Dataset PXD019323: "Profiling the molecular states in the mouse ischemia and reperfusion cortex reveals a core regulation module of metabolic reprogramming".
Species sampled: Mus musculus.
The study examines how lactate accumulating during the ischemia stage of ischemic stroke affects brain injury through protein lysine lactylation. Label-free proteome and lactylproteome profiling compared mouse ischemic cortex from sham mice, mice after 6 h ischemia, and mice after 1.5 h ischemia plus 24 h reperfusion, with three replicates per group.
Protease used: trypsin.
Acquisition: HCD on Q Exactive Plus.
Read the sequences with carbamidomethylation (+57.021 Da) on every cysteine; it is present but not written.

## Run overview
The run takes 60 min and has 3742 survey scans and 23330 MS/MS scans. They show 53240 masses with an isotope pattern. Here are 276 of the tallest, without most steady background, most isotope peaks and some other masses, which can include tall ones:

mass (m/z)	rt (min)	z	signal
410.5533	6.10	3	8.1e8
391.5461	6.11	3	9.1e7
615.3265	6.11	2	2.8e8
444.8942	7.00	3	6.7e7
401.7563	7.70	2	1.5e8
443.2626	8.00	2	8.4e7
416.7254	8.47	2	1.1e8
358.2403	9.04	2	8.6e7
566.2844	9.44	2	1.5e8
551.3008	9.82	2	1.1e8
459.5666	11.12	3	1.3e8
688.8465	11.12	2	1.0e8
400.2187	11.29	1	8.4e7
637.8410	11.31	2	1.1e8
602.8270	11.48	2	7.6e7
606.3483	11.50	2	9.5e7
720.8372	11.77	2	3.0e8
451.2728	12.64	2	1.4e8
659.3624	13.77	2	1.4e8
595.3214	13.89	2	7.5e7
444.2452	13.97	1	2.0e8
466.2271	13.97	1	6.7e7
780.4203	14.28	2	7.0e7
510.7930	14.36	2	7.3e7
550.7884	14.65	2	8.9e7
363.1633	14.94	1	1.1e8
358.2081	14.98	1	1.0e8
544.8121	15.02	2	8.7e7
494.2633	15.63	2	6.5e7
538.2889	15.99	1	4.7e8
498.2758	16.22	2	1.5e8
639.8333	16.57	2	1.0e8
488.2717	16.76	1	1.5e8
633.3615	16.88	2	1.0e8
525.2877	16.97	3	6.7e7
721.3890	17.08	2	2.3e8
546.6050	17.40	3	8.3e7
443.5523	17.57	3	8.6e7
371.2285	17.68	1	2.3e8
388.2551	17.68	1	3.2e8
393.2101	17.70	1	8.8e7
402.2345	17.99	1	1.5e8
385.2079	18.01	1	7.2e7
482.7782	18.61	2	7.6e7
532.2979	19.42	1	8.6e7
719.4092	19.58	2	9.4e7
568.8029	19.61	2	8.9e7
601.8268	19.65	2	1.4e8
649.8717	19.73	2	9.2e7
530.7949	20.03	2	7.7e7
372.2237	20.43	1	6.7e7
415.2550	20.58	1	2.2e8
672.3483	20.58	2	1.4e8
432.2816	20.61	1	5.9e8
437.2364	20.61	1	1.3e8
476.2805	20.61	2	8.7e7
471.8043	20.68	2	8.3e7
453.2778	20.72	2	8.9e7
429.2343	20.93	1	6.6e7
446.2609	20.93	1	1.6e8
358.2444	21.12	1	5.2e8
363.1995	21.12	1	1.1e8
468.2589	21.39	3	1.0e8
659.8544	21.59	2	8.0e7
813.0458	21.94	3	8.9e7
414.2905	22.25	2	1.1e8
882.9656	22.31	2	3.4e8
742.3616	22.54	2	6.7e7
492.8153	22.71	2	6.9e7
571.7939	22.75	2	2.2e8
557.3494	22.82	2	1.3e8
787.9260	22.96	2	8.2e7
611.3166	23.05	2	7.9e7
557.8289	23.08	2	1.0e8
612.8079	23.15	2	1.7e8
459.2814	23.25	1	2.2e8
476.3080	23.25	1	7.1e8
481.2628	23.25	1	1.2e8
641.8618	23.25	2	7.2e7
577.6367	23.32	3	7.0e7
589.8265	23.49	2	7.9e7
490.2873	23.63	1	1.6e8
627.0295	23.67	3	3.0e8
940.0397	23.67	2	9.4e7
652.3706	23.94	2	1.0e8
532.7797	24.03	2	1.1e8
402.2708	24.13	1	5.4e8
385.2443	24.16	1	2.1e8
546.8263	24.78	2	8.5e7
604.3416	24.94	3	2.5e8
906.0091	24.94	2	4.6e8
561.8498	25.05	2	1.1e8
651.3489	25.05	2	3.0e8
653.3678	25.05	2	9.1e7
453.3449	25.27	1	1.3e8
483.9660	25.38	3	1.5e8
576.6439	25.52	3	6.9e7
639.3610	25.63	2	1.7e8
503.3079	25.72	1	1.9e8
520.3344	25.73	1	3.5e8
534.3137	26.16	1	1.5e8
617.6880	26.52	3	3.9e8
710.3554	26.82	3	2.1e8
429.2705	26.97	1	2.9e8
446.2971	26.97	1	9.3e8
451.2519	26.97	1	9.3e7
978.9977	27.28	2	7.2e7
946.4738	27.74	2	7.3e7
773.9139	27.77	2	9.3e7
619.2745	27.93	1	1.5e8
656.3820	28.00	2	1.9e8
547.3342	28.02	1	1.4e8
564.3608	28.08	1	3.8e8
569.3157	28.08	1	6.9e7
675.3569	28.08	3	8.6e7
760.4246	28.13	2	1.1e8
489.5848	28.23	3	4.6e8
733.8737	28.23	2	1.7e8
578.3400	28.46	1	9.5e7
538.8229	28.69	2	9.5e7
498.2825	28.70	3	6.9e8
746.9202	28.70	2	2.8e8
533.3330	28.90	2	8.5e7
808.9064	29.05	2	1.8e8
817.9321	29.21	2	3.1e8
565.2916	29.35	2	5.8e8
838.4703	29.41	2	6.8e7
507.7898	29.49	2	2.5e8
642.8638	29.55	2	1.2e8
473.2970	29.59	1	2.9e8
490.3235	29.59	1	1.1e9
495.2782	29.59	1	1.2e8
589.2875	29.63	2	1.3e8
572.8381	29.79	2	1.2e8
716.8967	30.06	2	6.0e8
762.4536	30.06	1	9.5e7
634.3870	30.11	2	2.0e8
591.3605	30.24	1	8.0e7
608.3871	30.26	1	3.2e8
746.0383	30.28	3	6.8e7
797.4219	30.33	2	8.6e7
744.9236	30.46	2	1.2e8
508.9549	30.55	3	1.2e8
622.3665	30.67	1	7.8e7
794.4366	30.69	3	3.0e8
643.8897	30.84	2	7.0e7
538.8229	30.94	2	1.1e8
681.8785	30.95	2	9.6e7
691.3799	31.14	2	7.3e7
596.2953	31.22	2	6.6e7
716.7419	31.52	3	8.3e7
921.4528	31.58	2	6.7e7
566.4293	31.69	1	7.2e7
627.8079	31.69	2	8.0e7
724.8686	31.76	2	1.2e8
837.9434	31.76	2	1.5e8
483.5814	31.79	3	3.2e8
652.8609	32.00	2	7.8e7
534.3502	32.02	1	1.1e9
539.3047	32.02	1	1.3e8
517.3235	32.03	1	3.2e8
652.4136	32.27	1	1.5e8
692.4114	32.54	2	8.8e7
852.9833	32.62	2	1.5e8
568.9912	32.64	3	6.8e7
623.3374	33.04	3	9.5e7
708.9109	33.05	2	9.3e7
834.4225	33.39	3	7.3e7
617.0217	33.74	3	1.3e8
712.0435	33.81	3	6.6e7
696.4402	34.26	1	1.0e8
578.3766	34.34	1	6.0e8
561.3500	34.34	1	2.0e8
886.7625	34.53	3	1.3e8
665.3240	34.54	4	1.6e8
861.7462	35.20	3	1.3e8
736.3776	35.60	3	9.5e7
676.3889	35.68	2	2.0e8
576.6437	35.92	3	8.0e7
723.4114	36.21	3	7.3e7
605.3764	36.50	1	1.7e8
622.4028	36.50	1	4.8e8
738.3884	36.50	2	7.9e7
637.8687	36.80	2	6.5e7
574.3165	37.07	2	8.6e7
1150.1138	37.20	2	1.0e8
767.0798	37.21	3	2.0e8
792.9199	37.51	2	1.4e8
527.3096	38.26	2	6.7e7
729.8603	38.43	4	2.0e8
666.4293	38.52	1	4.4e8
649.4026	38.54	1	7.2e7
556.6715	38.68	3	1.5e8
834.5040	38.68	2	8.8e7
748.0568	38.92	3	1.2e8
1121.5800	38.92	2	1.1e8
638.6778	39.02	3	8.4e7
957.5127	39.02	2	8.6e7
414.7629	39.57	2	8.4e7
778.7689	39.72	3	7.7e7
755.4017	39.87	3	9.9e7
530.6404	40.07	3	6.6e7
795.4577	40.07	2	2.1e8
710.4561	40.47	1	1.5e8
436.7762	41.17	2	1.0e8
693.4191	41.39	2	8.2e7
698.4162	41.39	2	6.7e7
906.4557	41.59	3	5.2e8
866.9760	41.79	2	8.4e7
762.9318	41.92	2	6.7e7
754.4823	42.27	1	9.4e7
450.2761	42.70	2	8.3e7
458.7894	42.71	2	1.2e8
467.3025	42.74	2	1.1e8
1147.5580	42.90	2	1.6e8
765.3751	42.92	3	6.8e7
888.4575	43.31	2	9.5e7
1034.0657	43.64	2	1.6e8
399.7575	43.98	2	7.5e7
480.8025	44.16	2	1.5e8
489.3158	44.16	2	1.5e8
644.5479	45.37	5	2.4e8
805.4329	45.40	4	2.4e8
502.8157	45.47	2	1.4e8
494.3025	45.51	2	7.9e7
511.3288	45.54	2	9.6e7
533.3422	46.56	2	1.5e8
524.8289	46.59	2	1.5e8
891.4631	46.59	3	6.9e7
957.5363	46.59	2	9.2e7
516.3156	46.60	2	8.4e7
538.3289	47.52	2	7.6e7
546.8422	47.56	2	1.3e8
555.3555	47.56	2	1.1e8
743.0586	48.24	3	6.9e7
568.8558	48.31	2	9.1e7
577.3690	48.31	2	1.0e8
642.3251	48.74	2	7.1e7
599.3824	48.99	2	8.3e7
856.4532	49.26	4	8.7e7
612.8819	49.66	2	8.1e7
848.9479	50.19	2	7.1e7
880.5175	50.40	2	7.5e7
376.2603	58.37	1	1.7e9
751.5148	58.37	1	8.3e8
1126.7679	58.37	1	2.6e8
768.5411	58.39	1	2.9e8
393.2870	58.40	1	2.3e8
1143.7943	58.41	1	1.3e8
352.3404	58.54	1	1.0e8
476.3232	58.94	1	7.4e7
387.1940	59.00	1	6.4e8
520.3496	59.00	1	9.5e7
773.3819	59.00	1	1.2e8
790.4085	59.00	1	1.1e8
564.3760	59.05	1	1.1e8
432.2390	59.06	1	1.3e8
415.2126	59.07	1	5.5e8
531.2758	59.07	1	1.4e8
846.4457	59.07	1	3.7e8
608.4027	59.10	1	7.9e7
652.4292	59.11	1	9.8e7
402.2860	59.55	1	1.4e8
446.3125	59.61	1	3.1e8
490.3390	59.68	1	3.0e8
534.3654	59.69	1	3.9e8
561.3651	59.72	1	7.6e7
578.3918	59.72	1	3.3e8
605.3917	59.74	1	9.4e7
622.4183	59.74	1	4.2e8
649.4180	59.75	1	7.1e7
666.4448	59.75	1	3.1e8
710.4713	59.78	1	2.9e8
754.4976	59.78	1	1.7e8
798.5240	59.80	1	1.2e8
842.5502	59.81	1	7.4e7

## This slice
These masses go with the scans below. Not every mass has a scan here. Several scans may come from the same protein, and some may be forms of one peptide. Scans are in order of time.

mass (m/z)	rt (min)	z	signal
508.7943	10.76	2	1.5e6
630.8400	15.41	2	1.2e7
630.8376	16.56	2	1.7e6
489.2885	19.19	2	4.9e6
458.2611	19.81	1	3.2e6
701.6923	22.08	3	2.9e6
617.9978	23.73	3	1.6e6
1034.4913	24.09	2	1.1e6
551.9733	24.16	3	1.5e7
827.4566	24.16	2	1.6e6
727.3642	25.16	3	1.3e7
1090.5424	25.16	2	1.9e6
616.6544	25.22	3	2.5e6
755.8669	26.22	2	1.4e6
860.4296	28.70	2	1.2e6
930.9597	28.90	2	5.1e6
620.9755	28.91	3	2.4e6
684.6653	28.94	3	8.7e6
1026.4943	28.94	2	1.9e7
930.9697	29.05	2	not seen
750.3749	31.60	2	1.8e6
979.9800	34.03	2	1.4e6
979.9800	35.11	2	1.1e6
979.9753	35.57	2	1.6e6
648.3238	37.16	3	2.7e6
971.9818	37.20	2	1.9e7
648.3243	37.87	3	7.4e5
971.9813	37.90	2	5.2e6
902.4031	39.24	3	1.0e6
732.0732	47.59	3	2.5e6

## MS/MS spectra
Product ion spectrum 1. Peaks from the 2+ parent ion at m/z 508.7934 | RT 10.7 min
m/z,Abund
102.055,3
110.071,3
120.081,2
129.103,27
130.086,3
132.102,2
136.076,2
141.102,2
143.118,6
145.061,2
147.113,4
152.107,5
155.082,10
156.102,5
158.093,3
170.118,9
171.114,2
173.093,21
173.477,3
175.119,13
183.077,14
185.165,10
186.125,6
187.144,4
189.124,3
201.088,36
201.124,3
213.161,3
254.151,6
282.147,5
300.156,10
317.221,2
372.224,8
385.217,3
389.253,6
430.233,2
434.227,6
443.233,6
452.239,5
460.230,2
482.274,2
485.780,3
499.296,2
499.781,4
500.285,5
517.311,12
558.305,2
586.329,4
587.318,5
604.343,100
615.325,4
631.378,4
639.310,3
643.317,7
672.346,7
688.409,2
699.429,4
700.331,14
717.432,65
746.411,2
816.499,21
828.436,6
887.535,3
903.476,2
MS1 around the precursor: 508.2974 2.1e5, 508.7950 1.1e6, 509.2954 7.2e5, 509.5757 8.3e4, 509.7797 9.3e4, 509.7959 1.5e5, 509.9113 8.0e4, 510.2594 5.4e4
Proposed sequence: EAVISQK[hydroxyisobutyryl]R (90%)
Assigned peaks:
102.055 a1
143.118 int(AV-CO)
158.093 y1-NH3
171.114 int(AV)
173.093 a2
175.119 y1
183.077 b2-H2O
185.165 int(VI-CO)
201.088 b2
201.124 int(IS)
213.161 int(VI)
282.147 b3-H2O
300.156 b3
372.224 y2-NH3
389.253 y2
430.233 int(SQK[hydroxyisobutyryl])
517.311 y3
586.329 y4-H2O
587.318 y4-NH3
604.343 y4
717.432 y5
816.499 y6
887.535 y7

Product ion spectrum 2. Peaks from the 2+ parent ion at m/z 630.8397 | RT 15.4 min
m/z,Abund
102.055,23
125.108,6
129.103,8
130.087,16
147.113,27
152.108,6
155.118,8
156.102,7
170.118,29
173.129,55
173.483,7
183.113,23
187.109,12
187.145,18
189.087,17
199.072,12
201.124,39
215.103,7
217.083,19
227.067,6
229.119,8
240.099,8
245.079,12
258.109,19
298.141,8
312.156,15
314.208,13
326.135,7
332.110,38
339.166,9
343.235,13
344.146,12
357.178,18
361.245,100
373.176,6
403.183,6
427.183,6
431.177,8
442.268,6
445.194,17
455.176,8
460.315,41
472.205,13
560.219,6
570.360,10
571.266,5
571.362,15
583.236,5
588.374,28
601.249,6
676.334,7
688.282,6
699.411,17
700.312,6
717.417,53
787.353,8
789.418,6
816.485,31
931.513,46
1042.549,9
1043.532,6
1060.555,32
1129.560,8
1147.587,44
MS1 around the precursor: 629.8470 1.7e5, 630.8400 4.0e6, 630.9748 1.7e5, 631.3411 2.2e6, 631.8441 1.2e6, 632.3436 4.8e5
Proposed sequence: LSEDVEQVK[hydroxyisobutyryl]K (90%)
Assigned peaks:
102.055 immonium E
129.103 y1-H2O
130.087 y1-NH3
147.113 y1
173.129 a2
183.113 b2-H2O
187.109 int(DV-CO)
189.087 int(SE-CO)
199.072 int(SE-H2O)
201.124 b2
215.103 int(DV)
217.083 int(SE)
227.067 int(ED-H2O)
229.119 int(VE)
240.099 int(EQ-H2O)
245.079 int(ED)
258.109 int(EQ)
312.156 b3-H2O
314.208 int(VK[hydroxyisobutyryl])
326.135 int(EDV-H2O)
332.110 int(SED)
339.166 int(VEQ-H2O)
343.235 y2-H2O
344.146 int(EDV)
357.178 int(VEQ)
361.245 y2
427.183 b4-H2O
431.177 int(SEDV)
442.268 int(QVK[hydroxyisobutyryl])
445.194 b4
460.315 y3
472.205 int(DVEQ)
570.360 y4-H2O
588.374 y4
699.411 y5-H2O
717.417 y5
816.485 y6
931.513 y7
1042.549 y8-H2O
1043.532 y8-NH3
1060.555 y8
1147.587 y9

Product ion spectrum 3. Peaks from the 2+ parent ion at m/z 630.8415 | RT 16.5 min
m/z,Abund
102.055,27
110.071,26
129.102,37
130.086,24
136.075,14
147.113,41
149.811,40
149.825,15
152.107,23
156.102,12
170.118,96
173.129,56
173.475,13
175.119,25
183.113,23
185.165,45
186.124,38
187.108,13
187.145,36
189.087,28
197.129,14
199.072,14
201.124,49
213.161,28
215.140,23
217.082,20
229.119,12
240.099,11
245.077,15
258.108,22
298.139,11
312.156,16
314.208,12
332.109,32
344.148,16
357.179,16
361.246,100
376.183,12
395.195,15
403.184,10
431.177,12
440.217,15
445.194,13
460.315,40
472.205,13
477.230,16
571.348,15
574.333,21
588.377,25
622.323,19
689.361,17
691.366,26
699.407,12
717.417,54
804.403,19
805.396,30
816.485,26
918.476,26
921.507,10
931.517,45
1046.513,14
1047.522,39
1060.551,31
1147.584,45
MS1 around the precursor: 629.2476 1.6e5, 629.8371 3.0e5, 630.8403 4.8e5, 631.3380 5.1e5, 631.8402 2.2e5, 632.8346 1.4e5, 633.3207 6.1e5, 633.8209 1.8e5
Same precursor as scan 2. Recurring here: that scan's y2, y3, y4, y5, y6, y7, y8 and y9.
Proposed sequence: LSEDVEQVK[hydroxyisobutyryl]K (90%)
Assigned peaks:
102.055 immonium E
129.102 y1-H2O
130.086 y1-NH3
147.113 y1
173.129 a2
183.113 b2-H2O
201.124 b2
312.156 b3-H2O
332.109 int(SED)
344.148 int(EDV)
357.179 int(VEQ)
361.246 y2
431.177 int(SEDV)
445.194 b4
460.315 y3
472.205 int(DVEQ)
571.348 y4-NH3
588.377 y4
622.323 parent-NH3^2
699.407 y5-H2O
717.417 y5
816.485 y6
931.517 y7
1060.551 y8
1147.584 y9

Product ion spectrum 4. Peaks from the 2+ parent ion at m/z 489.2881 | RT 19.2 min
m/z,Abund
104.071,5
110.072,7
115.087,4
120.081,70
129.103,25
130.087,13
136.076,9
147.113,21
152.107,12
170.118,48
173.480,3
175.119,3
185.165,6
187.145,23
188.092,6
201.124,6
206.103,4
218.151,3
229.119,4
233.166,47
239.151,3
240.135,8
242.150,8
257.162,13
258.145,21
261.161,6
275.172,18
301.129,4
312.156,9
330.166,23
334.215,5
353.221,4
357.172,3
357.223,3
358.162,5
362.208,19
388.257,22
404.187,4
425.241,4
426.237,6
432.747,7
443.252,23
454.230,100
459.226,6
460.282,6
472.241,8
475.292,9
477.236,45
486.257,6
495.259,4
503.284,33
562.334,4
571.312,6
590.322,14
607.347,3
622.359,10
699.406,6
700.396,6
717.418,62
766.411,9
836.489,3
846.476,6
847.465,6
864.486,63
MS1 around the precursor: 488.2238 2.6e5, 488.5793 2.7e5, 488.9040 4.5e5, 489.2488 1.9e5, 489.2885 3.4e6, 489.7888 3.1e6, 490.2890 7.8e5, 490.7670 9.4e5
Proposed sequence: IFK[hydroxyisobutyryl]DLQK (90%)
Assigned peaks:
120.081 immonium F
129.103 y1-H2O
130.087 y1-NH3
147.113 y1
201.124 int(DL-CO)
229.119 int(DL)
233.166 a2
242.150 int(LQ)
257.162 y2-H2O
258.145 y2-NH3
261.161 b2
275.172 y2
330.166 int(K[hydroxyisobutyryl]D)
334.215 int(FK[hydroxyisobutyryl]-CO)
362.208 int(FK[hydroxyisobutyryl])
388.257 y3
432.747 y6^2
443.252 int(K[hydroxyisobutyryl]DL)
475.292 b3
477.236 int(FK[hydroxyisobutyryl]D)
486.257 y4-NH3
503.284 y4
571.312 int(K[hydroxyisobutyryl]DLQ)
590.322 b4
699.406 y5-H2O
700.396 y5-NH3
717.418 y5
846.476 y6-H2O
847.465 y6-NH3
864.486 y6

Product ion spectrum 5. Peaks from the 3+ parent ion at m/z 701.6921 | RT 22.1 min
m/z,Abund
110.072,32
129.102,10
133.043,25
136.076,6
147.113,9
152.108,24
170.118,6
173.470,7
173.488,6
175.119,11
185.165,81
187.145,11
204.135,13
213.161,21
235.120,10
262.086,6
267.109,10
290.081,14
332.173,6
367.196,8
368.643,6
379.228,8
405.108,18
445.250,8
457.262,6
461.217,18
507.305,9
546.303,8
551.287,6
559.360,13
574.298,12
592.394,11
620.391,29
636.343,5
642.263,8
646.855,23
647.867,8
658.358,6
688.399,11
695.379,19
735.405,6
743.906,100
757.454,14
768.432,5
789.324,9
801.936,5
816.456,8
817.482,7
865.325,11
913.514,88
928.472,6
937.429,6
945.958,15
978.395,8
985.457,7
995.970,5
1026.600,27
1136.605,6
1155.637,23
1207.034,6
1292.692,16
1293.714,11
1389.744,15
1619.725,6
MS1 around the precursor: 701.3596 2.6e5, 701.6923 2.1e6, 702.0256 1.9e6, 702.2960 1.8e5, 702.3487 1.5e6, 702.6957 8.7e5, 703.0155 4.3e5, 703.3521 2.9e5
Proposed sequence: LVCEDPPHELPQEGK[hydroxyisobutyryl]IR (85%)
Assigned peaks:
110.072 immonium H
133.043 immonium C(cam)
175.119 y1
185.165 a2
213.161 b2
235.120 int(PH)
262.086 int(CE-CO)
267.109 int(HE)
290.081 int(CE)
332.173 int(PPH)
405.108 int(CED)
457.262 y7^2
461.217 int(PPHE)
559.360 y4
574.298 int(PPHEL)
646.855 y10^2
688.399 y5
695.379 y11^2
735.405 y12-NH3^2
743.906 y12^2
816.456 y6
913.514 y7
937.429 y15-NH3^2
945.958 y15^2
1026.600 y8
1155.637 y9
1292.692 y10
1389.744 y11

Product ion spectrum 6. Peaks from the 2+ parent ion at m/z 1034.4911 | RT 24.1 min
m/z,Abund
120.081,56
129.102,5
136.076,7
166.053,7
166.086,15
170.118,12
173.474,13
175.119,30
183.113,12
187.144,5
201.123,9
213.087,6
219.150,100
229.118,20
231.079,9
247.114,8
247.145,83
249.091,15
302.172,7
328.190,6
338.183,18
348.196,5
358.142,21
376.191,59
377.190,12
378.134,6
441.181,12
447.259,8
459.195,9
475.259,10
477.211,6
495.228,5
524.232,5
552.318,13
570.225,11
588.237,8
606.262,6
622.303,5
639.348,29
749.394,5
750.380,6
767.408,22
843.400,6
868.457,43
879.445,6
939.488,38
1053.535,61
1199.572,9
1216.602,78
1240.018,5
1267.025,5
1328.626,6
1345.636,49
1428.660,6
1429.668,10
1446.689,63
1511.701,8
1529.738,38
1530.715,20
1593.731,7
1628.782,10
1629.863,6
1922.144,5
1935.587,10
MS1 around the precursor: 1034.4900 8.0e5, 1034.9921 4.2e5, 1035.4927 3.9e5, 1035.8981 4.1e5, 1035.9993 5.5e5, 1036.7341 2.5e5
Proposed sequence: FVEVM[Oxidation]TEYNATQSK[hydroxyisobutyryl]YR (90%)
Assigned peaks:
120.081 immonium F
136.076 immonium Y
175.119 y1
201.123 int(VE-CO)
219.150 a2
229.118 int(VE)
231.079 int(M[Oxidation]T-H2O)
247.114 int(VM[Oxidation])
247.145 b2
249.091 int(M[Oxidation]T)
302.172 int(SK[hydroxyisobutyryl])
328.190 int(VEV)
338.183 y2
348.196 a3
376.191 b3
378.134 int(M[Oxidation]TE)
447.259 a4
475.259 b4
552.318 y3
639.348 y4
749.394 y5-H2O
750.380 y5-NH3
767.408 y5
868.457 y6
939.488 y7
1053.535 y8
1199.572 y9-NH3
1216.602 y9
1328.626 y10-NH3
1345.636 y10
1429.668 y11-NH3
1446.689 y11
1529.738 y12-CH4SO
1593.731 y12

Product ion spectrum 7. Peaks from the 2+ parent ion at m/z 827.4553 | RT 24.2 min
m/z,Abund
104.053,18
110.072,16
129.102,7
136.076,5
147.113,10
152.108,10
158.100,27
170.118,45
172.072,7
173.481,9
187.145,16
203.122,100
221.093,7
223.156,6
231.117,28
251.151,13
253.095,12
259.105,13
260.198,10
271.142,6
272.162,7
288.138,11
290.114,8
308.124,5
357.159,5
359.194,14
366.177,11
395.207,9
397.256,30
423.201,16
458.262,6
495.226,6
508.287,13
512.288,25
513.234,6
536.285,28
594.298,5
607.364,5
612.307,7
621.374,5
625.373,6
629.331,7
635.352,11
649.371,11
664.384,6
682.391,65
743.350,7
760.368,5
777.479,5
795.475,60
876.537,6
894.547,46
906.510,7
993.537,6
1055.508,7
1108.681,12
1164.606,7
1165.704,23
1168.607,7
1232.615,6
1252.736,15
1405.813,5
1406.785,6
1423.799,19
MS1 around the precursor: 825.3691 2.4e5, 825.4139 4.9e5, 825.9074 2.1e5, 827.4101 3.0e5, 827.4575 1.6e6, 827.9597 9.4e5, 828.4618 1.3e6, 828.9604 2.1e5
Proposed sequence: MVGNSGK[hydroxyisobutyryl]VIGIDHIK (90%)
Assigned peaks:
104.053 immonium M
110.072 immonium H
129.102 y1-H2O
147.113 y1
172.072 int(GN)
203.122 a2
223.156 int(HI-CO)
231.117 b2
251.151 int(HI)
253.095 int(DH)
259.105 int(GNS)
260.198 y2
271.142 int(VGN)
272.162 int(GK[hydroxyisobutyryl])
288.138 b3
359.194 int(SGK[hydroxyisobutyryl])
366.177 int(IDH)
397.256 y3
423.201 int(GIDH)
458.262 int(SGK[hydroxyisobutyryl]V)
512.288 y4
607.364 y5-H2O
625.373 y5
629.331 b12^2
664.384 y6-H2O
682.391 y6
743.350 b7-NH3
760.368 b7
795.475 y7
876.537 y8-H2O
894.547 y8
1108.681 y9
1165.704 y10
1252.736 y11
1406.785 y13-NH3
1423.799 y13

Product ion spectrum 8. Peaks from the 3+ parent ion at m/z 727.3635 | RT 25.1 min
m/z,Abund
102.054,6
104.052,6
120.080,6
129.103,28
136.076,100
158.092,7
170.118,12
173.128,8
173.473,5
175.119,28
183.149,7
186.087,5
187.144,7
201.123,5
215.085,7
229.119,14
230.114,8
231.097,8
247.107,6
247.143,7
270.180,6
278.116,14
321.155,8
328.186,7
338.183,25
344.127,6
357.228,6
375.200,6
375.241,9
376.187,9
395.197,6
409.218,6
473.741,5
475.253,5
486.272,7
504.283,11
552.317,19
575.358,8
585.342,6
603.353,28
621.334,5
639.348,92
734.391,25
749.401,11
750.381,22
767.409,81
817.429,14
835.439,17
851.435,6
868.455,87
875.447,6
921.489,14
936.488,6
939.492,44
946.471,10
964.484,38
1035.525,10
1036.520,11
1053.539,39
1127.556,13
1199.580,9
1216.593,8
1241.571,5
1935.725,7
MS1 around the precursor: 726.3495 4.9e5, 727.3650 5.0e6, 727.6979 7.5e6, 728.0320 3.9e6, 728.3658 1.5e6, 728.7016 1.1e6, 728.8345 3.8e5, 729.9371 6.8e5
Against scan 6, this peptide measures about 112.10 Da heavier. Shared peaks include that scan's y2, y3, y4, y5, y6, y7, y8 and y9.
Proposed sequence: KFVEVMTEYNATQSK[hydroxyisobutyryl]YR (90%)
Assigned peaks:
102.054 immonium E
104.052 immonium M
120.080 immonium F
136.076 immonium Y
158.092 y1-NH3
175.119 y1
186.087 int(NA)
201.123 int(VE-CO)
229.119 int(VE)
230.114 int(TQ)
231.097 int(TE)
247.143 int(FV)
278.116 int(YN)
321.155 y2-NH3
328.186 int(VEV)
338.183 y2
357.228 b3-H2O
375.200 y5-H2O^2
375.241 b3
376.187 int(FVE)
409.218 b7-H2O^2
473.741 b8-H2O^2
486.272 b4-H2O
504.283 b4
552.317 y3
575.358 a5
585.342 b5-H2O
603.353 b5
621.334 y4-H2O
639.348 y4
734.391 b6
749.401 y5-H2O
750.381 y5-NH3
767.409 y5
817.429 b7-H2O
835.439 b7
851.435 y6-NH3
868.455 y6
921.489 y7-H2O
936.488 a8
939.492 y7
946.471 b8-H2O
964.484 b8
1035.525 y8-H2O
1036.520 y8-NH3
1053.539 y8
1127.556 b9
1199.580 y9-NH3
1216.593 y9

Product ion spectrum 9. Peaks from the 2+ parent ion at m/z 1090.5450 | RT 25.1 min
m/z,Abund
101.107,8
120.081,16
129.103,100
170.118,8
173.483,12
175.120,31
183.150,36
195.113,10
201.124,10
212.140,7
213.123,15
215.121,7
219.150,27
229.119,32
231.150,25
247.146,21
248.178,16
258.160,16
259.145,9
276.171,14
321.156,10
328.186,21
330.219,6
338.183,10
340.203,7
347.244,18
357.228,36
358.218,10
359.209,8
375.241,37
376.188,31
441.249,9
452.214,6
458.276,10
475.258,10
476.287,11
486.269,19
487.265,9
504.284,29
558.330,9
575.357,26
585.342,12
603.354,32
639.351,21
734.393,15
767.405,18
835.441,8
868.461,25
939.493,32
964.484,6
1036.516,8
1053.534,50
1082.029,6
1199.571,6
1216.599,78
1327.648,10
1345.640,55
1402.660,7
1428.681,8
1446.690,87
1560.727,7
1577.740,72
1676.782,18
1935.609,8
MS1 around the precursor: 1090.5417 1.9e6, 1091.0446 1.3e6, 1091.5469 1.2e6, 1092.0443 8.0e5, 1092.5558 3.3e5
The same neutral mass as scan 8, in a different charge state and at about the same time. Shared peaks include scan 8's y1, y2, y4, y5, y6, y7, y8 and y9.
Proposed sequence: KFVEVMTEYNATQSK[hydroxyisobutyryl]YR (90%)
Assigned peaks:
101.107 a1
120.081 immonium F
175.120 y1
201.124 int(VE-CO)
219.150 int(FV-CO)
229.119 int(VE)
247.146 int(FV)
248.178 a2
258.160 b2-H2O
259.145 b2-NH3
276.171 b2
321.156 y2-NH3
328.186 int(VEV)
338.183 y2
347.244 a3
357.228 b3-H2O
358.218 b3-NH3
375.241 b3
376.188 int(FVE)
475.258 int(FVEV)
476.287 a4
486.269 b4-H2O
504.284 b4
575.357 a5
585.342 b5-H2O
603.354 b5
639.351 y4
734.393 b6
767.405 y5
835.441 b7
868.461 y6
939.493 y7
964.484 b8
1036.516 y8-NH3
1053.534 y8
1082.029 parent-NH3^2
1199.571 y9-NH3
1216.599 y9
1345.640 y10
1428.681 y11-H2O
1446.690 y11
1577.740 y12

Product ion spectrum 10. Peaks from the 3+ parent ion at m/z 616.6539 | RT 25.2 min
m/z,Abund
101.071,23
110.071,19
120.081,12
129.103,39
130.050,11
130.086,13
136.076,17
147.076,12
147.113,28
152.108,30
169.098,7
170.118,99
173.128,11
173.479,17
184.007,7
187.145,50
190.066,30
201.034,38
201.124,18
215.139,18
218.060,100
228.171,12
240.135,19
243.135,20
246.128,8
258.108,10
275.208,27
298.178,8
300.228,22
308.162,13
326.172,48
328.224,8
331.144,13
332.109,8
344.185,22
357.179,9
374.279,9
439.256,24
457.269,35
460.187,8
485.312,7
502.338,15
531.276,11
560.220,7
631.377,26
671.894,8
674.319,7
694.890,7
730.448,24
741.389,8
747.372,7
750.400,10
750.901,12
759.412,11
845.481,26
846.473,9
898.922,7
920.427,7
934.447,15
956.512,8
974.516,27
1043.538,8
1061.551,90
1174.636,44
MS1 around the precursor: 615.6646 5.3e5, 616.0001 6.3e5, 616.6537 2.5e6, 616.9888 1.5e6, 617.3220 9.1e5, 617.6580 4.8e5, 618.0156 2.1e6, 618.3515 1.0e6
Proposed sequence: GCIEK[hydroxyisobutyryl]LSEDVEQVKK (90%)
Assigned peaks:
101.071 immonium Q
129.103 y1-H2O
130.086 y1-NH3
147.113 y1
173.128 int(LS-CO)
190.066 a2
201.124 int(LS)
215.139 int(IE-CO)
218.060 b2
228.171 int(VK)
243.135 int(IE)
258.108 int(EQ)
275.208 y2
300.228 int(K[hydroxyisobutyryl]L-CO)
326.172 int(EK[hydroxyisobutyryl]-H2O)
328.224 int(K[hydroxyisobutyryl]L)
331.144 b3
332.109 int(SED)
344.185 int(EK[hydroxyisobutyryl])
357.179 int(VEQ)
374.279 y3
439.256 int(IEK[hydroxyisobutyryl]-H2O)
457.269 int(IEK[hydroxyisobutyryl])
460.187 b4
485.312 y4-NH3
502.338 y4
531.276 y9^2
631.377 y5
674.319 b5
694.890 y11^2
730.448 y6
750.400 y12-H2O^2
750.901 y12-NH3^2
759.412 y12^2
845.481 y7
956.512 y8-H2O
974.516 y8
1043.538 y9-H2O
1061.551 y9
1174.636 y10

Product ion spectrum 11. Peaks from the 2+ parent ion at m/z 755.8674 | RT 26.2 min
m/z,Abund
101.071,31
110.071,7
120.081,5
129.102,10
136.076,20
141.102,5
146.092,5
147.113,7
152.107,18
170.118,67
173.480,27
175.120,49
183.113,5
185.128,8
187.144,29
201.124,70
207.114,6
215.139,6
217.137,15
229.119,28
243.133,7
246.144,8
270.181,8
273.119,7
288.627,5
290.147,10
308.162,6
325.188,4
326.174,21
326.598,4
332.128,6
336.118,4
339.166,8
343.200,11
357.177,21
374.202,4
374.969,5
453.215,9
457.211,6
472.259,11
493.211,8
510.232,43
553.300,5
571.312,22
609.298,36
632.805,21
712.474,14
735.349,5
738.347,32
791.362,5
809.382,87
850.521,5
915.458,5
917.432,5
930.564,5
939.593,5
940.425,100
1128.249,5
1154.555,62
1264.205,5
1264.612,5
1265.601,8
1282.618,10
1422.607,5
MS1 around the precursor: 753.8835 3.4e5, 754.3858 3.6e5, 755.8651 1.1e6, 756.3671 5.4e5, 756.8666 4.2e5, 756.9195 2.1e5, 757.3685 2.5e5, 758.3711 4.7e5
Proposed sequence: DLQK[hydroxyisobutyryl]MAEVGYDR (90%)
Assigned peaks:
101.071 immonium Q
136.076 immonium Y
175.120 y1
201.124 a2
229.119 b2
273.119 y2-NH3
290.147 y2
332.128 int(MAE)
336.118 int(GYD)
339.166 b3-H2O
343.200 int(QK[hydroxyisobutyryl])
357.177 b3
453.215 y3
493.211 y4-NH3
510.232 y4
553.300 b4-H2O
571.312 b4
609.298 y5
632.805 y10-H2O^2
738.347 y6
791.362 y7-H2O
809.382 y7
940.425 y8
1154.555 y9
1264.612 y10-H2O
1265.601 y10-NH3
1282.618 y10

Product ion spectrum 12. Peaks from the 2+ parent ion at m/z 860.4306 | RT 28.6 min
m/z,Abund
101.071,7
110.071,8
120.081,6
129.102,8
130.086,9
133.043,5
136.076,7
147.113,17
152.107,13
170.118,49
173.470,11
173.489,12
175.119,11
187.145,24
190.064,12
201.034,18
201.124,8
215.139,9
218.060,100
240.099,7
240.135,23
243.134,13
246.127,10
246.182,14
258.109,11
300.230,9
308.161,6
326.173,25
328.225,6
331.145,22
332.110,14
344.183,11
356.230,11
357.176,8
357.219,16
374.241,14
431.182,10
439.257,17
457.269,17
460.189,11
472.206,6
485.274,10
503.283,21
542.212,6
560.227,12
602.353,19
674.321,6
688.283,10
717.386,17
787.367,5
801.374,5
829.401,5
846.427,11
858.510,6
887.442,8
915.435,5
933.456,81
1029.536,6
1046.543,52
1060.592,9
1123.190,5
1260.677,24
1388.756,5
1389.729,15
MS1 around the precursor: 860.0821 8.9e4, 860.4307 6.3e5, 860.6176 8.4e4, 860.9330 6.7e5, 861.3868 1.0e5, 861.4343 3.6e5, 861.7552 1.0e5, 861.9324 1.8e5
Compared with scan 10, this peptide measures about 128.09 Da lighter. The peaks in common include scan 10's b2, b3, b4, b5 and y1. Shifted by that mass: scan 10's y3 to 246.182 (y2 here), y4 to 374.241 (y3 here), y5 to 503.283 (y4 here), y6 to 602.353 (y5 here), y7 to 717.386 (y6 here).
Proposed sequence: GCIEK[hydroxyisobutyryl]LSEDVEQVK (90%)
Assigned peaks:
101.071 immonium Q
129.102 y1-H2O
130.086 y1-NH3
133.043 immonium C(cam)
147.113 y1
190.064 a2
201.124 int(LS)
215.139 int(IE-CO)
218.060 b2
240.099 int(EQ-H2O)
243.134 int(IE)
246.182 y2
258.109 int(EQ)
300.230 int(K[hydroxyisobutyryl]L-CO)
326.173 int(EK[hydroxyisobutyryl]-H2O)
328.225 int(K[hydroxyisobutyryl]L)
331.145 b3
332.110 int(SED)
344.183 int(EK[hydroxyisobutyryl])
356.230 y3-H2O
357.176 int(VEQ)
357.219 y3-NH3
374.241 y3
431.182 int(SEDV)
439.257 int(IEK[hydroxyisobutyryl]-H2O)
457.269 int(IEK[hydroxyisobutyryl])
460.189 b4
472.206 int(DVEQ)
485.274 y4-H2O
503.283 y4
602.353 y5
674.321 b5
717.386 y6
787.367 b13^2
829.401 y7-NH3
846.427 y7
915.435 y8-H2O
933.456 y8
1046.543 y9
1260.677 y10
1389.729 y11

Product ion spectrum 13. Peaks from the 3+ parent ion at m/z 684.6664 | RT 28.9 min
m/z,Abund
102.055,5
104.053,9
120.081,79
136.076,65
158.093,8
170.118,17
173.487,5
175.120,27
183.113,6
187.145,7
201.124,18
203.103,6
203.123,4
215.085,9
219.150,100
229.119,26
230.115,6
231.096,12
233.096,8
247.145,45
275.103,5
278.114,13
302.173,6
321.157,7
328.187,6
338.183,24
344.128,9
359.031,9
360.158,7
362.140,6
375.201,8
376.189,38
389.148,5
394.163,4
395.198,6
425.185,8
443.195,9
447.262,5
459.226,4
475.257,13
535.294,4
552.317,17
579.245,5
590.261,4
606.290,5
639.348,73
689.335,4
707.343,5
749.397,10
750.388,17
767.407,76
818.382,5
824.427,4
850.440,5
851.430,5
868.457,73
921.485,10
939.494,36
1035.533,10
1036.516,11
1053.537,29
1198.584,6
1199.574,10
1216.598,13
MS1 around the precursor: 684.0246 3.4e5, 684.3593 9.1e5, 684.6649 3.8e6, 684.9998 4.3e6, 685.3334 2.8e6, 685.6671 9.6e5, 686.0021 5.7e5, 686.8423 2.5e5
Against scan 6, this peptide measures about 15.99 Da lighter. Shared peaks include that scan's y2, y3, y4, y5, y6, y7, y8 and y9.
Proposed sequence: FVEVMTEYNATQSK[hydroxyisobutyryl]YR (90%)
Assigned peaks:
102.055 immonium E
104.053 immonium M
120.081 immonium F
136.076 immonium Y
158.093 y1-NH3
175.120 y1
201.124 int(VE-CO)
215.085 int(MT-H2O)
219.150 a2
229.119 int(VE)
230.115 int(TQ)
233.096 int(MT)
247.145 b2
278.114 int(YN)
302.173 int(SK[hydroxyisobutyryl])
321.157 y2-NH3
328.187 int(VEV)
338.183 y2
344.128 int(MTE-H2O)
360.158 int(EVM)
362.140 int(MTE)
375.201 y5-H2O^2
376.189 b3
394.163 int(TEY)
447.262 a4
459.226 int(VEVM)
475.257 b4
535.294 y3-NH3
552.317 y3
639.348 y4
689.335 b6-H2O
707.343 b6
749.397 y5-H2O
750.388 y5-NH3
767.407 y5
818.382 b7-H2O
850.440 y6-H2O
851.430 y6-NH3
868.457 y6
921.485 y7-H2O
939.494 y7
1035.533 y8-H2O
1036.516 y8-NH3
1053.537 y8
1198.584 y9-H2O
1199.574 y9-NH3
1216.598 y9

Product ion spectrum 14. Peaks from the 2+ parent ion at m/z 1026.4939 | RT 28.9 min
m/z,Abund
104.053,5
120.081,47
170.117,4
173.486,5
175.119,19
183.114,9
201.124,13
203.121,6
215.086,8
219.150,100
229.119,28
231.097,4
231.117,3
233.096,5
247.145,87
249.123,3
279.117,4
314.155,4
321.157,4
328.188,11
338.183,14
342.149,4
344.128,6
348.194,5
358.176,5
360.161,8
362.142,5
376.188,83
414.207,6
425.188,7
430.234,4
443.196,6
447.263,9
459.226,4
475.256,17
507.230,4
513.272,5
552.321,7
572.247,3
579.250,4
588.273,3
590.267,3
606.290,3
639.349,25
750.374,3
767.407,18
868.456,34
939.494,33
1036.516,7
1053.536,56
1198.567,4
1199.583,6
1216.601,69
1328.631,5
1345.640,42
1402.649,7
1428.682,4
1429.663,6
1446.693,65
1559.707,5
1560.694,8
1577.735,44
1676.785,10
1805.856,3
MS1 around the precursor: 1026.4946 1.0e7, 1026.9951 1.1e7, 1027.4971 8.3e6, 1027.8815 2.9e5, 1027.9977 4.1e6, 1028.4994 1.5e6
The same neutral mass as scan 13, in a different charge state and at about the same time. The peaks in common include that scan's y2, y3, y4, y5, y6, y7, y8 and y9.
Proposed sequence: FVEVMTEYNATQSK[hydroxyisobutyryl]YR (90%)
Assigned peaks:
104.053 immonium M
120.081 immonium F
175.119 y1
201.124 int(VE-CO)
203.121 int(VM-CO)
215.086 int(MT-H2O)
219.150 a2
229.119 int(VE)
231.097 int(TE)
231.117 int(VM)
233.096 int(MT)
247.145 b2
321.157 y2-NH3
328.188 int(VEV)
338.183 y2
342.149 int(EVM-H2O)
344.128 int(MTE-H2O)
348.194 a3
358.176 b3-H2O
360.161 int(EVM)
362.142 int(MTE)
376.188 b3
430.234 int(QSK[hydroxyisobutyryl])
447.263 a4
459.226 int(VEVM)
475.256 b4
552.321 y3
639.349 y4
750.374 y5-NH3
767.407 y5
868.456 y6
939.494 y7
1036.516 y8-NH3
1053.536 y8
1199.583 y9-NH3
1216.601 y9
1328.631 y10-NH3
1345.640 y10
1428.682 y11-H2O
1429.663 y11-NH3
1446.693 y11
1559.707 y12-H2O
1560.694 y12-NH3
1577.735 y12
1676.785 y13
1805.856 y14

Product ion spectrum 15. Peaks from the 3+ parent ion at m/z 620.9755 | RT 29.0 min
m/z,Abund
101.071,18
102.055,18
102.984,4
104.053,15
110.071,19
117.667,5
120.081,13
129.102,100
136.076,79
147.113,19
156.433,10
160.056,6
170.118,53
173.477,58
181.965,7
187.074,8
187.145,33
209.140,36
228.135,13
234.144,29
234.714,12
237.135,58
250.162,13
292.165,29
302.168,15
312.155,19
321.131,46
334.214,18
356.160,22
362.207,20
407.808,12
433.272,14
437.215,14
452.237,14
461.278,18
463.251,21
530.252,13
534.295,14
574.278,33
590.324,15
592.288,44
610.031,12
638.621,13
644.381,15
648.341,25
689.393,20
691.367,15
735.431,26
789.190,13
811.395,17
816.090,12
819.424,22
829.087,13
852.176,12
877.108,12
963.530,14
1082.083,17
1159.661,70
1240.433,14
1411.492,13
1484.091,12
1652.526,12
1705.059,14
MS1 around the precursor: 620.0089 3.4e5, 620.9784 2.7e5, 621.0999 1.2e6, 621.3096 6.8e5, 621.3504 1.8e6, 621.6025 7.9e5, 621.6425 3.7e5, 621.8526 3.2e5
Proposed sequence: K[hydroxyisobutyryl]FVEVMTEYNATQSK (90%)
Assigned peaks:
101.071 immonium Q
102.055 immonium E
104.053 immonium M
120.081 immonium F
129.102 y1-H2O
136.076 immonium Y
147.113 y1
187.145 a1
234.144 y2
334.214 a2
362.207 b2
452.237 b7-H2O^2
461.278 b3
463.251 y4
534.295 y5
590.324 b4
648.341 y6
689.393 b5
811.395 y7

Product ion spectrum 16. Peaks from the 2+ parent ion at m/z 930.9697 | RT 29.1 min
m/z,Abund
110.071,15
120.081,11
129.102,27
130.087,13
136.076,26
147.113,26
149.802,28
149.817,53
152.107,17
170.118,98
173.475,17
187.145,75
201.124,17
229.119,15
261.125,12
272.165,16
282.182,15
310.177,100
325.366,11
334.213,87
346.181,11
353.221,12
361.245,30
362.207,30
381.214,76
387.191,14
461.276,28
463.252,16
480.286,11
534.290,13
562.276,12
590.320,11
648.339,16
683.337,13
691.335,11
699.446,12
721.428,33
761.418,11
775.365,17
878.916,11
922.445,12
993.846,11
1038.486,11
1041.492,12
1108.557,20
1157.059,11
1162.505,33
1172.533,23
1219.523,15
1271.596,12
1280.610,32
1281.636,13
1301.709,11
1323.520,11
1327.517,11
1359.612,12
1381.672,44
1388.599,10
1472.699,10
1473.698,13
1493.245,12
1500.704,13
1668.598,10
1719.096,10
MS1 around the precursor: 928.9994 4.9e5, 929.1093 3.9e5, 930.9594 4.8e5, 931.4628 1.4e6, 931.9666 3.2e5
The same neutral mass as scan 15, in a different charge state and at about the same time. Shared peaks include scan 15's b2, b3, b4, y1, y4, y5 and y6.
Proposed sequence: K[hydroxyisobutyryl]FVEVMTEYNATQSK (90%)
Assigned peaks:
120.081 immonium F
129.102 y1-H2O
130.087 y1-NH3
136.076 immonium Y
147.113 y1
187.145 a1
334.213 a2
362.207 b2
461.276 b3
463.252 y4
534.290 y5
590.320 b4
648.339 y6
922.445 parent-NH3^2
1041.492 y9
1172.533 y10
1271.596 y11

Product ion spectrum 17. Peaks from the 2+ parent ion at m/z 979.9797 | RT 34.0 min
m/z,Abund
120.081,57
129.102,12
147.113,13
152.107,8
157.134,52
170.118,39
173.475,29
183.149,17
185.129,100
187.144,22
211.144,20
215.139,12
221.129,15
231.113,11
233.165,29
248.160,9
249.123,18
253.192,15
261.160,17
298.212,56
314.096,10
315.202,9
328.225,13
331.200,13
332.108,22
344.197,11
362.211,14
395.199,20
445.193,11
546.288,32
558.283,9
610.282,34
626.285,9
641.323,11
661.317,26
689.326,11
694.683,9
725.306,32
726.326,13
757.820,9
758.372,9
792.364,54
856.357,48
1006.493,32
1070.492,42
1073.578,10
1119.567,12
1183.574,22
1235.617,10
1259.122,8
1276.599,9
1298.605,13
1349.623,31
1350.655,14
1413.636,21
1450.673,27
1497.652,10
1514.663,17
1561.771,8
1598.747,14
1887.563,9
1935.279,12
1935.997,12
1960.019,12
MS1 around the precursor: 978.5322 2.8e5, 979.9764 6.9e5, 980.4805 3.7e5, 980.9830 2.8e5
Proposed sequence: LAIFTDDIK[hydroxyisobutyryl]MDSQM[Oxidation]TK (90%)
Assigned peaks:
120.081 immonium F
129.102 y1-H2O
147.113 y1
157.134 a2
185.129 b2
221.129 int(FT-CO)
231.113 int(FT-H2O)
233.165 int(IF-CO)
248.160 y2
249.123 int(FT)
261.160 int(IF)
298.212 b3
328.225 int(IK[hydroxyisobutyryl])
331.200 y3-CH4SO
332.108 int(TDD)
344.197 int(IFT-H2O)
362.211 int(IFT)
395.199 y3
445.193 int(TDDI)
546.288 y5-CH4SO
610.282 y5
661.317 y6-CH4SO
725.306 y6
758.372 b7-H2O
856.357 y7
1006.493 y8-CH4SO
1070.492 y8
1119.567 y9-CH4SO
1183.574 y9
1298.605 y10
1349.623 y11-CH4SO
1413.636 y11
1450.673 y12-CH4SO
1497.652 y12-NH3
1514.663 y12

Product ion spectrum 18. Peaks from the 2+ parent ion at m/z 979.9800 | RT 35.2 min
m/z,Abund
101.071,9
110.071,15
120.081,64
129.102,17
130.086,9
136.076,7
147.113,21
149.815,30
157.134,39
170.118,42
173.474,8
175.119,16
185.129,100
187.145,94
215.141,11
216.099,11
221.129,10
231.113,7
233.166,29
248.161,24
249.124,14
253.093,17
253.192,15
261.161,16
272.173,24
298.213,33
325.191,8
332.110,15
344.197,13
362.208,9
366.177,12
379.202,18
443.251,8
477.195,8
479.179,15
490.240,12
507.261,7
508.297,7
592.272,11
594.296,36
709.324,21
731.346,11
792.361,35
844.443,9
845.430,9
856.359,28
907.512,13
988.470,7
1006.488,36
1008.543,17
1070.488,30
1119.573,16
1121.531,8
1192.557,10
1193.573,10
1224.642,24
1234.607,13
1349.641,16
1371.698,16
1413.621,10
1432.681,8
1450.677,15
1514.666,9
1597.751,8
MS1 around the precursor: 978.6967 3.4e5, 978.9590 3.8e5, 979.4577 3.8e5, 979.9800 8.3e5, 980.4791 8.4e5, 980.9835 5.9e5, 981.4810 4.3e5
Same precursor as scan 17. A modification may sit on another residue here, which would move the fragments between the two sites. Recurring here: scan 17's b2, b3, y1, y2, y7, y8, y11 and y12.
Proposed sequence: LAIFTDDIK[hydroxyisobutyryl]M[Oxidation]DSQMTK (90%)
Assigned peaks:
101.071 immonium Q
120.081 immonium F
129.102 y1-H2O
130.086 y1-NH3
147.113 y1
157.134 a2
185.129 b2
248.161 y2
298.213 b3
332.110 int(TDD)
344.197 int(IFT-H2O)
362.208 int(IFT)
379.202 y3
443.251 int(DIK[hydroxyisobutyryl])
479.179 int(FTDD)
507.261 y4
594.296 y5
709.324 y6
792.361 y7-CH4SO
856.359 y7
1006.488 y8-CH4SO
1070.488 y8
1119.573 y9-CH4SO
1234.607 y10-CH4SO
1413.621 y11
1450.677 y12-CH4SO
1514.666 y12
1597.751 y13-CH4SO

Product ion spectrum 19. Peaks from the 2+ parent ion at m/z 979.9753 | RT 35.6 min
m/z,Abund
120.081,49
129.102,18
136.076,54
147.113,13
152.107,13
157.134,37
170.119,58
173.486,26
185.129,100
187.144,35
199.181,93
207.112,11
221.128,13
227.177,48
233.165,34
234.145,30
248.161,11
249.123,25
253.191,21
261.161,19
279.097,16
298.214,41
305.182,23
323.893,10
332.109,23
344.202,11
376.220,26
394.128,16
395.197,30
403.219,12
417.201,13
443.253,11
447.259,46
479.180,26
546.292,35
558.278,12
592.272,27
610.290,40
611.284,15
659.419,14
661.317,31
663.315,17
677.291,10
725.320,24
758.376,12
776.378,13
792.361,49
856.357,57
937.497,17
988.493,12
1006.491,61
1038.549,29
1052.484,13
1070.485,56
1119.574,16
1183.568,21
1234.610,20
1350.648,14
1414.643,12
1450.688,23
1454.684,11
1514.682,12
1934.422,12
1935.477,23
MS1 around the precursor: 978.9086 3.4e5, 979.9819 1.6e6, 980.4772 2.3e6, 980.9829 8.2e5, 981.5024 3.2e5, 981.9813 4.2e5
The same precursor as scan 17, but 2 min later. The peaks in common include scan 17's y2, y3, y5, y6, y7, y8, y9 and y12.
Proposed sequence: LAIFTDDIK[hydroxyisobutyryl]MDSQM[Oxidation]TK (90%)
Assigned peaks:
120.081 immonium F
129.102 y1-H2O
147.113 y1
157.134 a2
185.129 b2
248.161 y2
298.214 b3
332.109 int(TDD)
395.197 y3
443.253 int(DIK[hydroxyisobutyryl])
479.180 int(FTDD)
546.292 y5-CH4SO
558.278 int(DDIK[hydroxyisobutyryl])
592.272 y5-H2O
610.290 y5
661.317 y6-CH4SO
725.320 y6
758.376 b7-H2O
776.378 b7
792.361 y7-CH4SO
856.357 y7
1006.491 y8-CH4SO
1052.484 y8-H2O
1070.485 y8
1119.574 y9-CH4SO
1183.568 y9
1514.682 y12

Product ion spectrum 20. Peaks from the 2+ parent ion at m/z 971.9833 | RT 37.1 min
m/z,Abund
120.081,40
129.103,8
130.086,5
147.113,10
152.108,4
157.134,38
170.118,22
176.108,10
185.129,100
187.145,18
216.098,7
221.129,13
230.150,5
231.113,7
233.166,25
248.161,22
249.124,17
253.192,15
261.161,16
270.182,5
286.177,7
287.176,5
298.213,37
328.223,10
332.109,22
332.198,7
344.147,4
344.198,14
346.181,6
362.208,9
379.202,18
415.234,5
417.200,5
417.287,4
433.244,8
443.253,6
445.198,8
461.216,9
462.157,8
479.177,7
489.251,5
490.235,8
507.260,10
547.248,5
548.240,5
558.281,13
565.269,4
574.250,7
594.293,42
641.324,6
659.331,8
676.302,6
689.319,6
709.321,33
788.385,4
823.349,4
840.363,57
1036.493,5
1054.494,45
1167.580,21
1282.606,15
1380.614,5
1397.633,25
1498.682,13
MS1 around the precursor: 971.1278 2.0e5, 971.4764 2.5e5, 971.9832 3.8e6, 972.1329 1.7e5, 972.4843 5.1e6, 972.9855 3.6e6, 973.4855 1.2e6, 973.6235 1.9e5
Relative to scan 19, this peptide measures about 15.98 Da lighter. Shared peaks include that scan's b2, b3, y1 and y2. Shifted by that mass: that scan's y5 to 594.293, y6 to 709.321, y7 to 840.363, y8 to 1054.494, y9 to 1167.580.
Proposed sequence: LAIFTDDIK[hydroxyisobutyryl]MDSQMTK (90%)
Assigned peaks:
120.081 immonium F
129.103 y1-H2O
130.086 y1-NH3
147.113 y1
157.134 a2
185.129 b2
216.098 int(SQ)
221.129 int(FT-CO)
230.150 y2-H2O
231.113 int(FT-H2O)
233.166 int(IF-CO)
248.161 y2
249.124 int(FT)
261.161 int(IF)
298.213 b3
328.223 int(IK[hydroxyisobutyryl])
332.109 int(TDD)
332.198 int(AIF)
344.147 int(DDI)
344.198 int(IFT-H2O)
346.181 int(K[hydroxyisobutyryl]M)
362.208 int(IFT)
379.202 y3
433.244 int(AIFT)
443.253 int(DIK[hydroxyisobutyryl])
445.198 int(TDDI)
479.177 int(FTDD)
489.251 y4-H2O
490.235 y4-NH3
507.260 y4
548.240 int(K[hydroxyisobutyryl]MDS)
558.281 int(DDIK[hydroxyisobutyryl])
594.293 y5
709.321 y6
840.363 y7
1054.494 y8
1167.580 y9
1282.606 y10
1380.614 y11-NH3
1397.633 y11
1498.682 y12

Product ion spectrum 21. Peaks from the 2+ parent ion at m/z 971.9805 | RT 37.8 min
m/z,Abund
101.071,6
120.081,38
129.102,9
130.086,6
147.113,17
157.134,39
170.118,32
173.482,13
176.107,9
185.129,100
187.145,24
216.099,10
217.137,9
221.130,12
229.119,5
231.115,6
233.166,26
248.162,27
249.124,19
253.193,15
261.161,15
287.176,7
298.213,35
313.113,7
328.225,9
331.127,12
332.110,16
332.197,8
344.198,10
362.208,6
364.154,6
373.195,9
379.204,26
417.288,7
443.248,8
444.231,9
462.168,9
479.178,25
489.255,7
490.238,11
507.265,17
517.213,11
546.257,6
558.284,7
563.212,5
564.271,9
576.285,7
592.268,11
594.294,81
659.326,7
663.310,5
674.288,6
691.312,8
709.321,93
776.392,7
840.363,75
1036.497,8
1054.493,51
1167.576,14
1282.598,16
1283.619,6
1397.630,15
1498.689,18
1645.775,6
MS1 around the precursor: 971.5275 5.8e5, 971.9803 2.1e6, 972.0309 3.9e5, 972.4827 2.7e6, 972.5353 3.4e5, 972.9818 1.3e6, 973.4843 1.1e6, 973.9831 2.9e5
Same precursor as scan 20. Shared peaks include that scan's y5, y6, y7, y8, y9, y10, y11 and y12.
Proposed sequence: LAIFTDDIK[hydroxyisobutyryl]MDSQMTK (90%)
Assigned peaks:
101.071 immonium Q
120.081 immonium F
129.102 y1-H2O
130.086 y1-NH3
147.113 y1
157.134 a2
185.129 b2
216.099 int(SQ)
221.130 int(FT-CO)
229.119 int(DI)
231.115 int(FT-H2O)
233.166 int(IF-CO)
248.162 y2
249.124 int(FT)
261.161 int(IF)
298.213 b3
313.113 int(DSQ-H2O)
328.225 int(IK[hydroxyisobutyryl])
331.127 int(DSQ)
332.110 int(TDD)
332.197 int(AIF)
344.198 int(IFT-H2O)
362.208 int(IFT)
364.154 int(FTD)
379.204 y3
443.248 int(DIK[hydroxyisobutyryl])
462.168 int(MDSQ)
479.178 int(FTDD)
489.255 y4-H2O
490.238 y4-NH3
507.265 y4
576.285 y5-H2O
594.294 y5
691.312 y6-H2O
709.321 y6
776.392 b7
840.363 y7
1036.497 y8-H2O
1054.493 y8
1167.576 y9
1282.598 y10
1397.630 y11
1498.689 y12

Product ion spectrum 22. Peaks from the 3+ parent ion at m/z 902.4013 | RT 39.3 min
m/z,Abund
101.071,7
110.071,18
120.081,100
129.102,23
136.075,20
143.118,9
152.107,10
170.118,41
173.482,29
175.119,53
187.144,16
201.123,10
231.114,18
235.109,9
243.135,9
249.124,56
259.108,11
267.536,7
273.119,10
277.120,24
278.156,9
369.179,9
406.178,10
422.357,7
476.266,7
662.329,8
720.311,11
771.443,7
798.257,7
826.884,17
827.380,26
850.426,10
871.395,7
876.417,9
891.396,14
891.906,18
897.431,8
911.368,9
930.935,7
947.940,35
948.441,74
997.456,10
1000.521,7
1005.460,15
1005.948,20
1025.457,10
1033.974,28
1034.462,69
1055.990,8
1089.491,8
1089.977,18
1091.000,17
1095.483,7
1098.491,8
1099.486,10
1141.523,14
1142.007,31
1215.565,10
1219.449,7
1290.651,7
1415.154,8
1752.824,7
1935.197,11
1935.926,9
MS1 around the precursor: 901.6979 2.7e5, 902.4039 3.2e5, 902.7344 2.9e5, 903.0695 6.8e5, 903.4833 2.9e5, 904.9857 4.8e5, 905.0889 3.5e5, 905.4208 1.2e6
Proposed sequence: EFFSQGDLEK[hydroxyisobutyryl]AMGNRPMEMMDR (25%)
Assigned peaks:
101.071 immonium Q
120.081 immonium F
175.119 y1
249.124 a2
259.108 b2-H2O
273.119 y2-NH3
277.120 b2
406.178 b3-H2O
826.884 y13^2
827.380 y13^2 13C
891.396 y14^2
891.906 y14^2 13C
947.940 y15^2
948.441 y15^2 13C
1005.460 y16^2
1025.457 y17-NH3^2
1033.974 y17^2
1089.491 y18-NH3^2
1141.523 y19^2

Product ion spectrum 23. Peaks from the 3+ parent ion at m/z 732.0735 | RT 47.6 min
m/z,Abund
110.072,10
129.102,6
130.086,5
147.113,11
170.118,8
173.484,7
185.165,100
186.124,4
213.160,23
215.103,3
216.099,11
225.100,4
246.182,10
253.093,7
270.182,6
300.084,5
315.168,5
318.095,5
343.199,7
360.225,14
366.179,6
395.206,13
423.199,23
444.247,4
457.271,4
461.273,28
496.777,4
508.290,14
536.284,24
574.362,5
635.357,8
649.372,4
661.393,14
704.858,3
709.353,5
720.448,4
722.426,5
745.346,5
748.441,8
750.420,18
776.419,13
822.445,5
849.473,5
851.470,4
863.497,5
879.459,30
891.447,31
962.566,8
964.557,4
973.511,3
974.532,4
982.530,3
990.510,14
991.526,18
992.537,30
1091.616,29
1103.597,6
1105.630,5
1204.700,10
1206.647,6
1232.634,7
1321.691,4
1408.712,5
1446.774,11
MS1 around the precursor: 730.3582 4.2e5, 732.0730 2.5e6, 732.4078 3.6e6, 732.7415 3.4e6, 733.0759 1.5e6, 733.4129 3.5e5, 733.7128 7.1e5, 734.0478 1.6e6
Proposed sequence: VIGIDHIK[hydroxyisobutyryl]ELVDDSITNVK (90%)
Assigned peaks:
110.072 immonium H
129.102 y1-H2O
130.086 y1-NH3
147.113 y1
185.165 a2
213.160 b2
215.103 int(VD)
216.099 int(TN)
225.100 int(DH-CO)
246.182 y2
253.093 int(DH)
270.182 b3
300.084 int(DDS-H2O)
315.168 int(TNV)
318.095 int(DDS)
343.199 y3-NH3
360.225 y3
366.179 int(IDH)
423.199 int(GIDH)
444.247 y4-NH3
457.271 int(IK[hydroxyisobutyryl]E)
461.273 y4
574.362 y5
635.357 b6
661.393 y6
720.448 a7
748.441 b7
776.419 y7
891.447 y8
962.566 b8
982.530 y17-H2O^2
990.510 y9
991.526 y17^2
1091.616 b9
1103.597 y10
1204.700 b10
1232.634 y11
1446.774 y12

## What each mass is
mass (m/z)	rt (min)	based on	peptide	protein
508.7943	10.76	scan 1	EAVISQK[hydroxyisobutyryl]R	Pde2a
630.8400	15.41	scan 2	LSEDVEQVK[hydroxyisobutyryl]K	Stx1b
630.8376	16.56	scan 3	LSEDVEQVK[hydroxyisobutyryl]K	Stx1b
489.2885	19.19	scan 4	IFK[hydroxyisobutyryl]DLQK	Pde2a
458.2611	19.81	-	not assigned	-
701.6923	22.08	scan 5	LVCEDPPHELPQEGK[hydroxyisobutyryl]IR	Pde2a
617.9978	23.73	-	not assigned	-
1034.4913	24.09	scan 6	FVEVM[Oxidation]TEYNATQSK[hydroxyisobutyryl]YR	Stx1b
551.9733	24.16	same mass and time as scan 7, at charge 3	MVGNSGK[hydroxyisobutyryl]VIGIDHIK	Pcmt1
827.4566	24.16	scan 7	MVGNSGK[hydroxyisobutyryl]VIGIDHIK	Pcmt1
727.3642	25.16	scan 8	KFVEVMTEYNATQSK[hydroxyisobutyryl]YR	Stx1b
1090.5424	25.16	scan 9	KFVEVMTEYNATQSK[hydroxyisobutyryl]YR	Stx1b
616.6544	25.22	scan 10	GCIEK[hydroxyisobutyryl]LSEDVEQVKK	Stx1b
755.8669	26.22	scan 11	DLQK[hydroxyisobutyryl]MAEVGYDR	Pde2a
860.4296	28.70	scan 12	GCIEK[hydroxyisobutyryl]LSEDVEQVK	Stx1b
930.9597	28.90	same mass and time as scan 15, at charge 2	K[hydroxyisobutyryl]FVEVMTEYNATQSK	Stx1b
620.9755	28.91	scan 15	K[hydroxyisobutyryl]FVEVMTEYNATQSK	Stx1b
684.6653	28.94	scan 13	FVEVMTEYNATQSK[hydroxyisobutyryl]YR	Stx1b
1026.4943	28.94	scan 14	FVEVMTEYNATQSK[hydroxyisobutyryl]YR	Stx1b
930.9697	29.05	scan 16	K[hydroxyisobutyryl]FVEVMTEYNATQSK	Stx1b
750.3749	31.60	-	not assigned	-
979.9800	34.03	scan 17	LAIFTDDIK[hydroxyisobutyryl]MDSQM[Oxidation]TK	Stx1b
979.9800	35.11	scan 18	LAIFTDDIK[hydroxyisobutyryl]M[Oxidation]DSQMTK	Stx1b
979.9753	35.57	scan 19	LAIFTDDIK[hydroxyisobutyryl]MDSQM[Oxidation]TK	Stx1b
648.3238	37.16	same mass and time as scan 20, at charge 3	LAIFTDDIK[hydroxyisobutyryl]MDSQMTK	Stx1b
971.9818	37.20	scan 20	LAIFTDDIK[hydroxyisobutyryl]MDSQMTK	Stx1b
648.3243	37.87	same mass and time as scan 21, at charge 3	LAIFTDDIK[hydroxyisobutyryl]MDSQMTK	Stx1b
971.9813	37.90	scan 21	LAIFTDDIK[hydroxyisobutyryl]MDSQMTK	Stx1b
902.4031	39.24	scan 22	EFFSQGDLEK[hydroxyisobutyryl]AMGNRPMEMMDR (only a guess)	Pde2a, if the peptide is right
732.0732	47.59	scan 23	VIGIDHIK[hydroxyisobutyryl]ELVDDSITNVK	Pcmt1

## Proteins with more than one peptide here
- Scans 1, 4, 5 and 11: 4 peptides of cGMP-dependent 3',5'-cyclic phosphodiesterase (Pde2a, Q922S4). These scans cover residues 90-114 and 775-789 of its 939 residues. Scan 22 may belong here too.
- Scans 2, 3, 6, 8, 9, 10, 12, 13, 14, 15, 16, 17, 18, 19, 20 and 21: 7 peptides of Syntaxin-1B (Stx1b, P61264). These scans cover residues 41-55, 125-141 and 173-188 of its 288 residues.
- Scans 7 and 23: 2 peptides of Protein-L-isoaspartate(D-aspartate) O-methyltransferase (Pcmt1, P23506). These scans cover residues 99-124 of its 227 residues.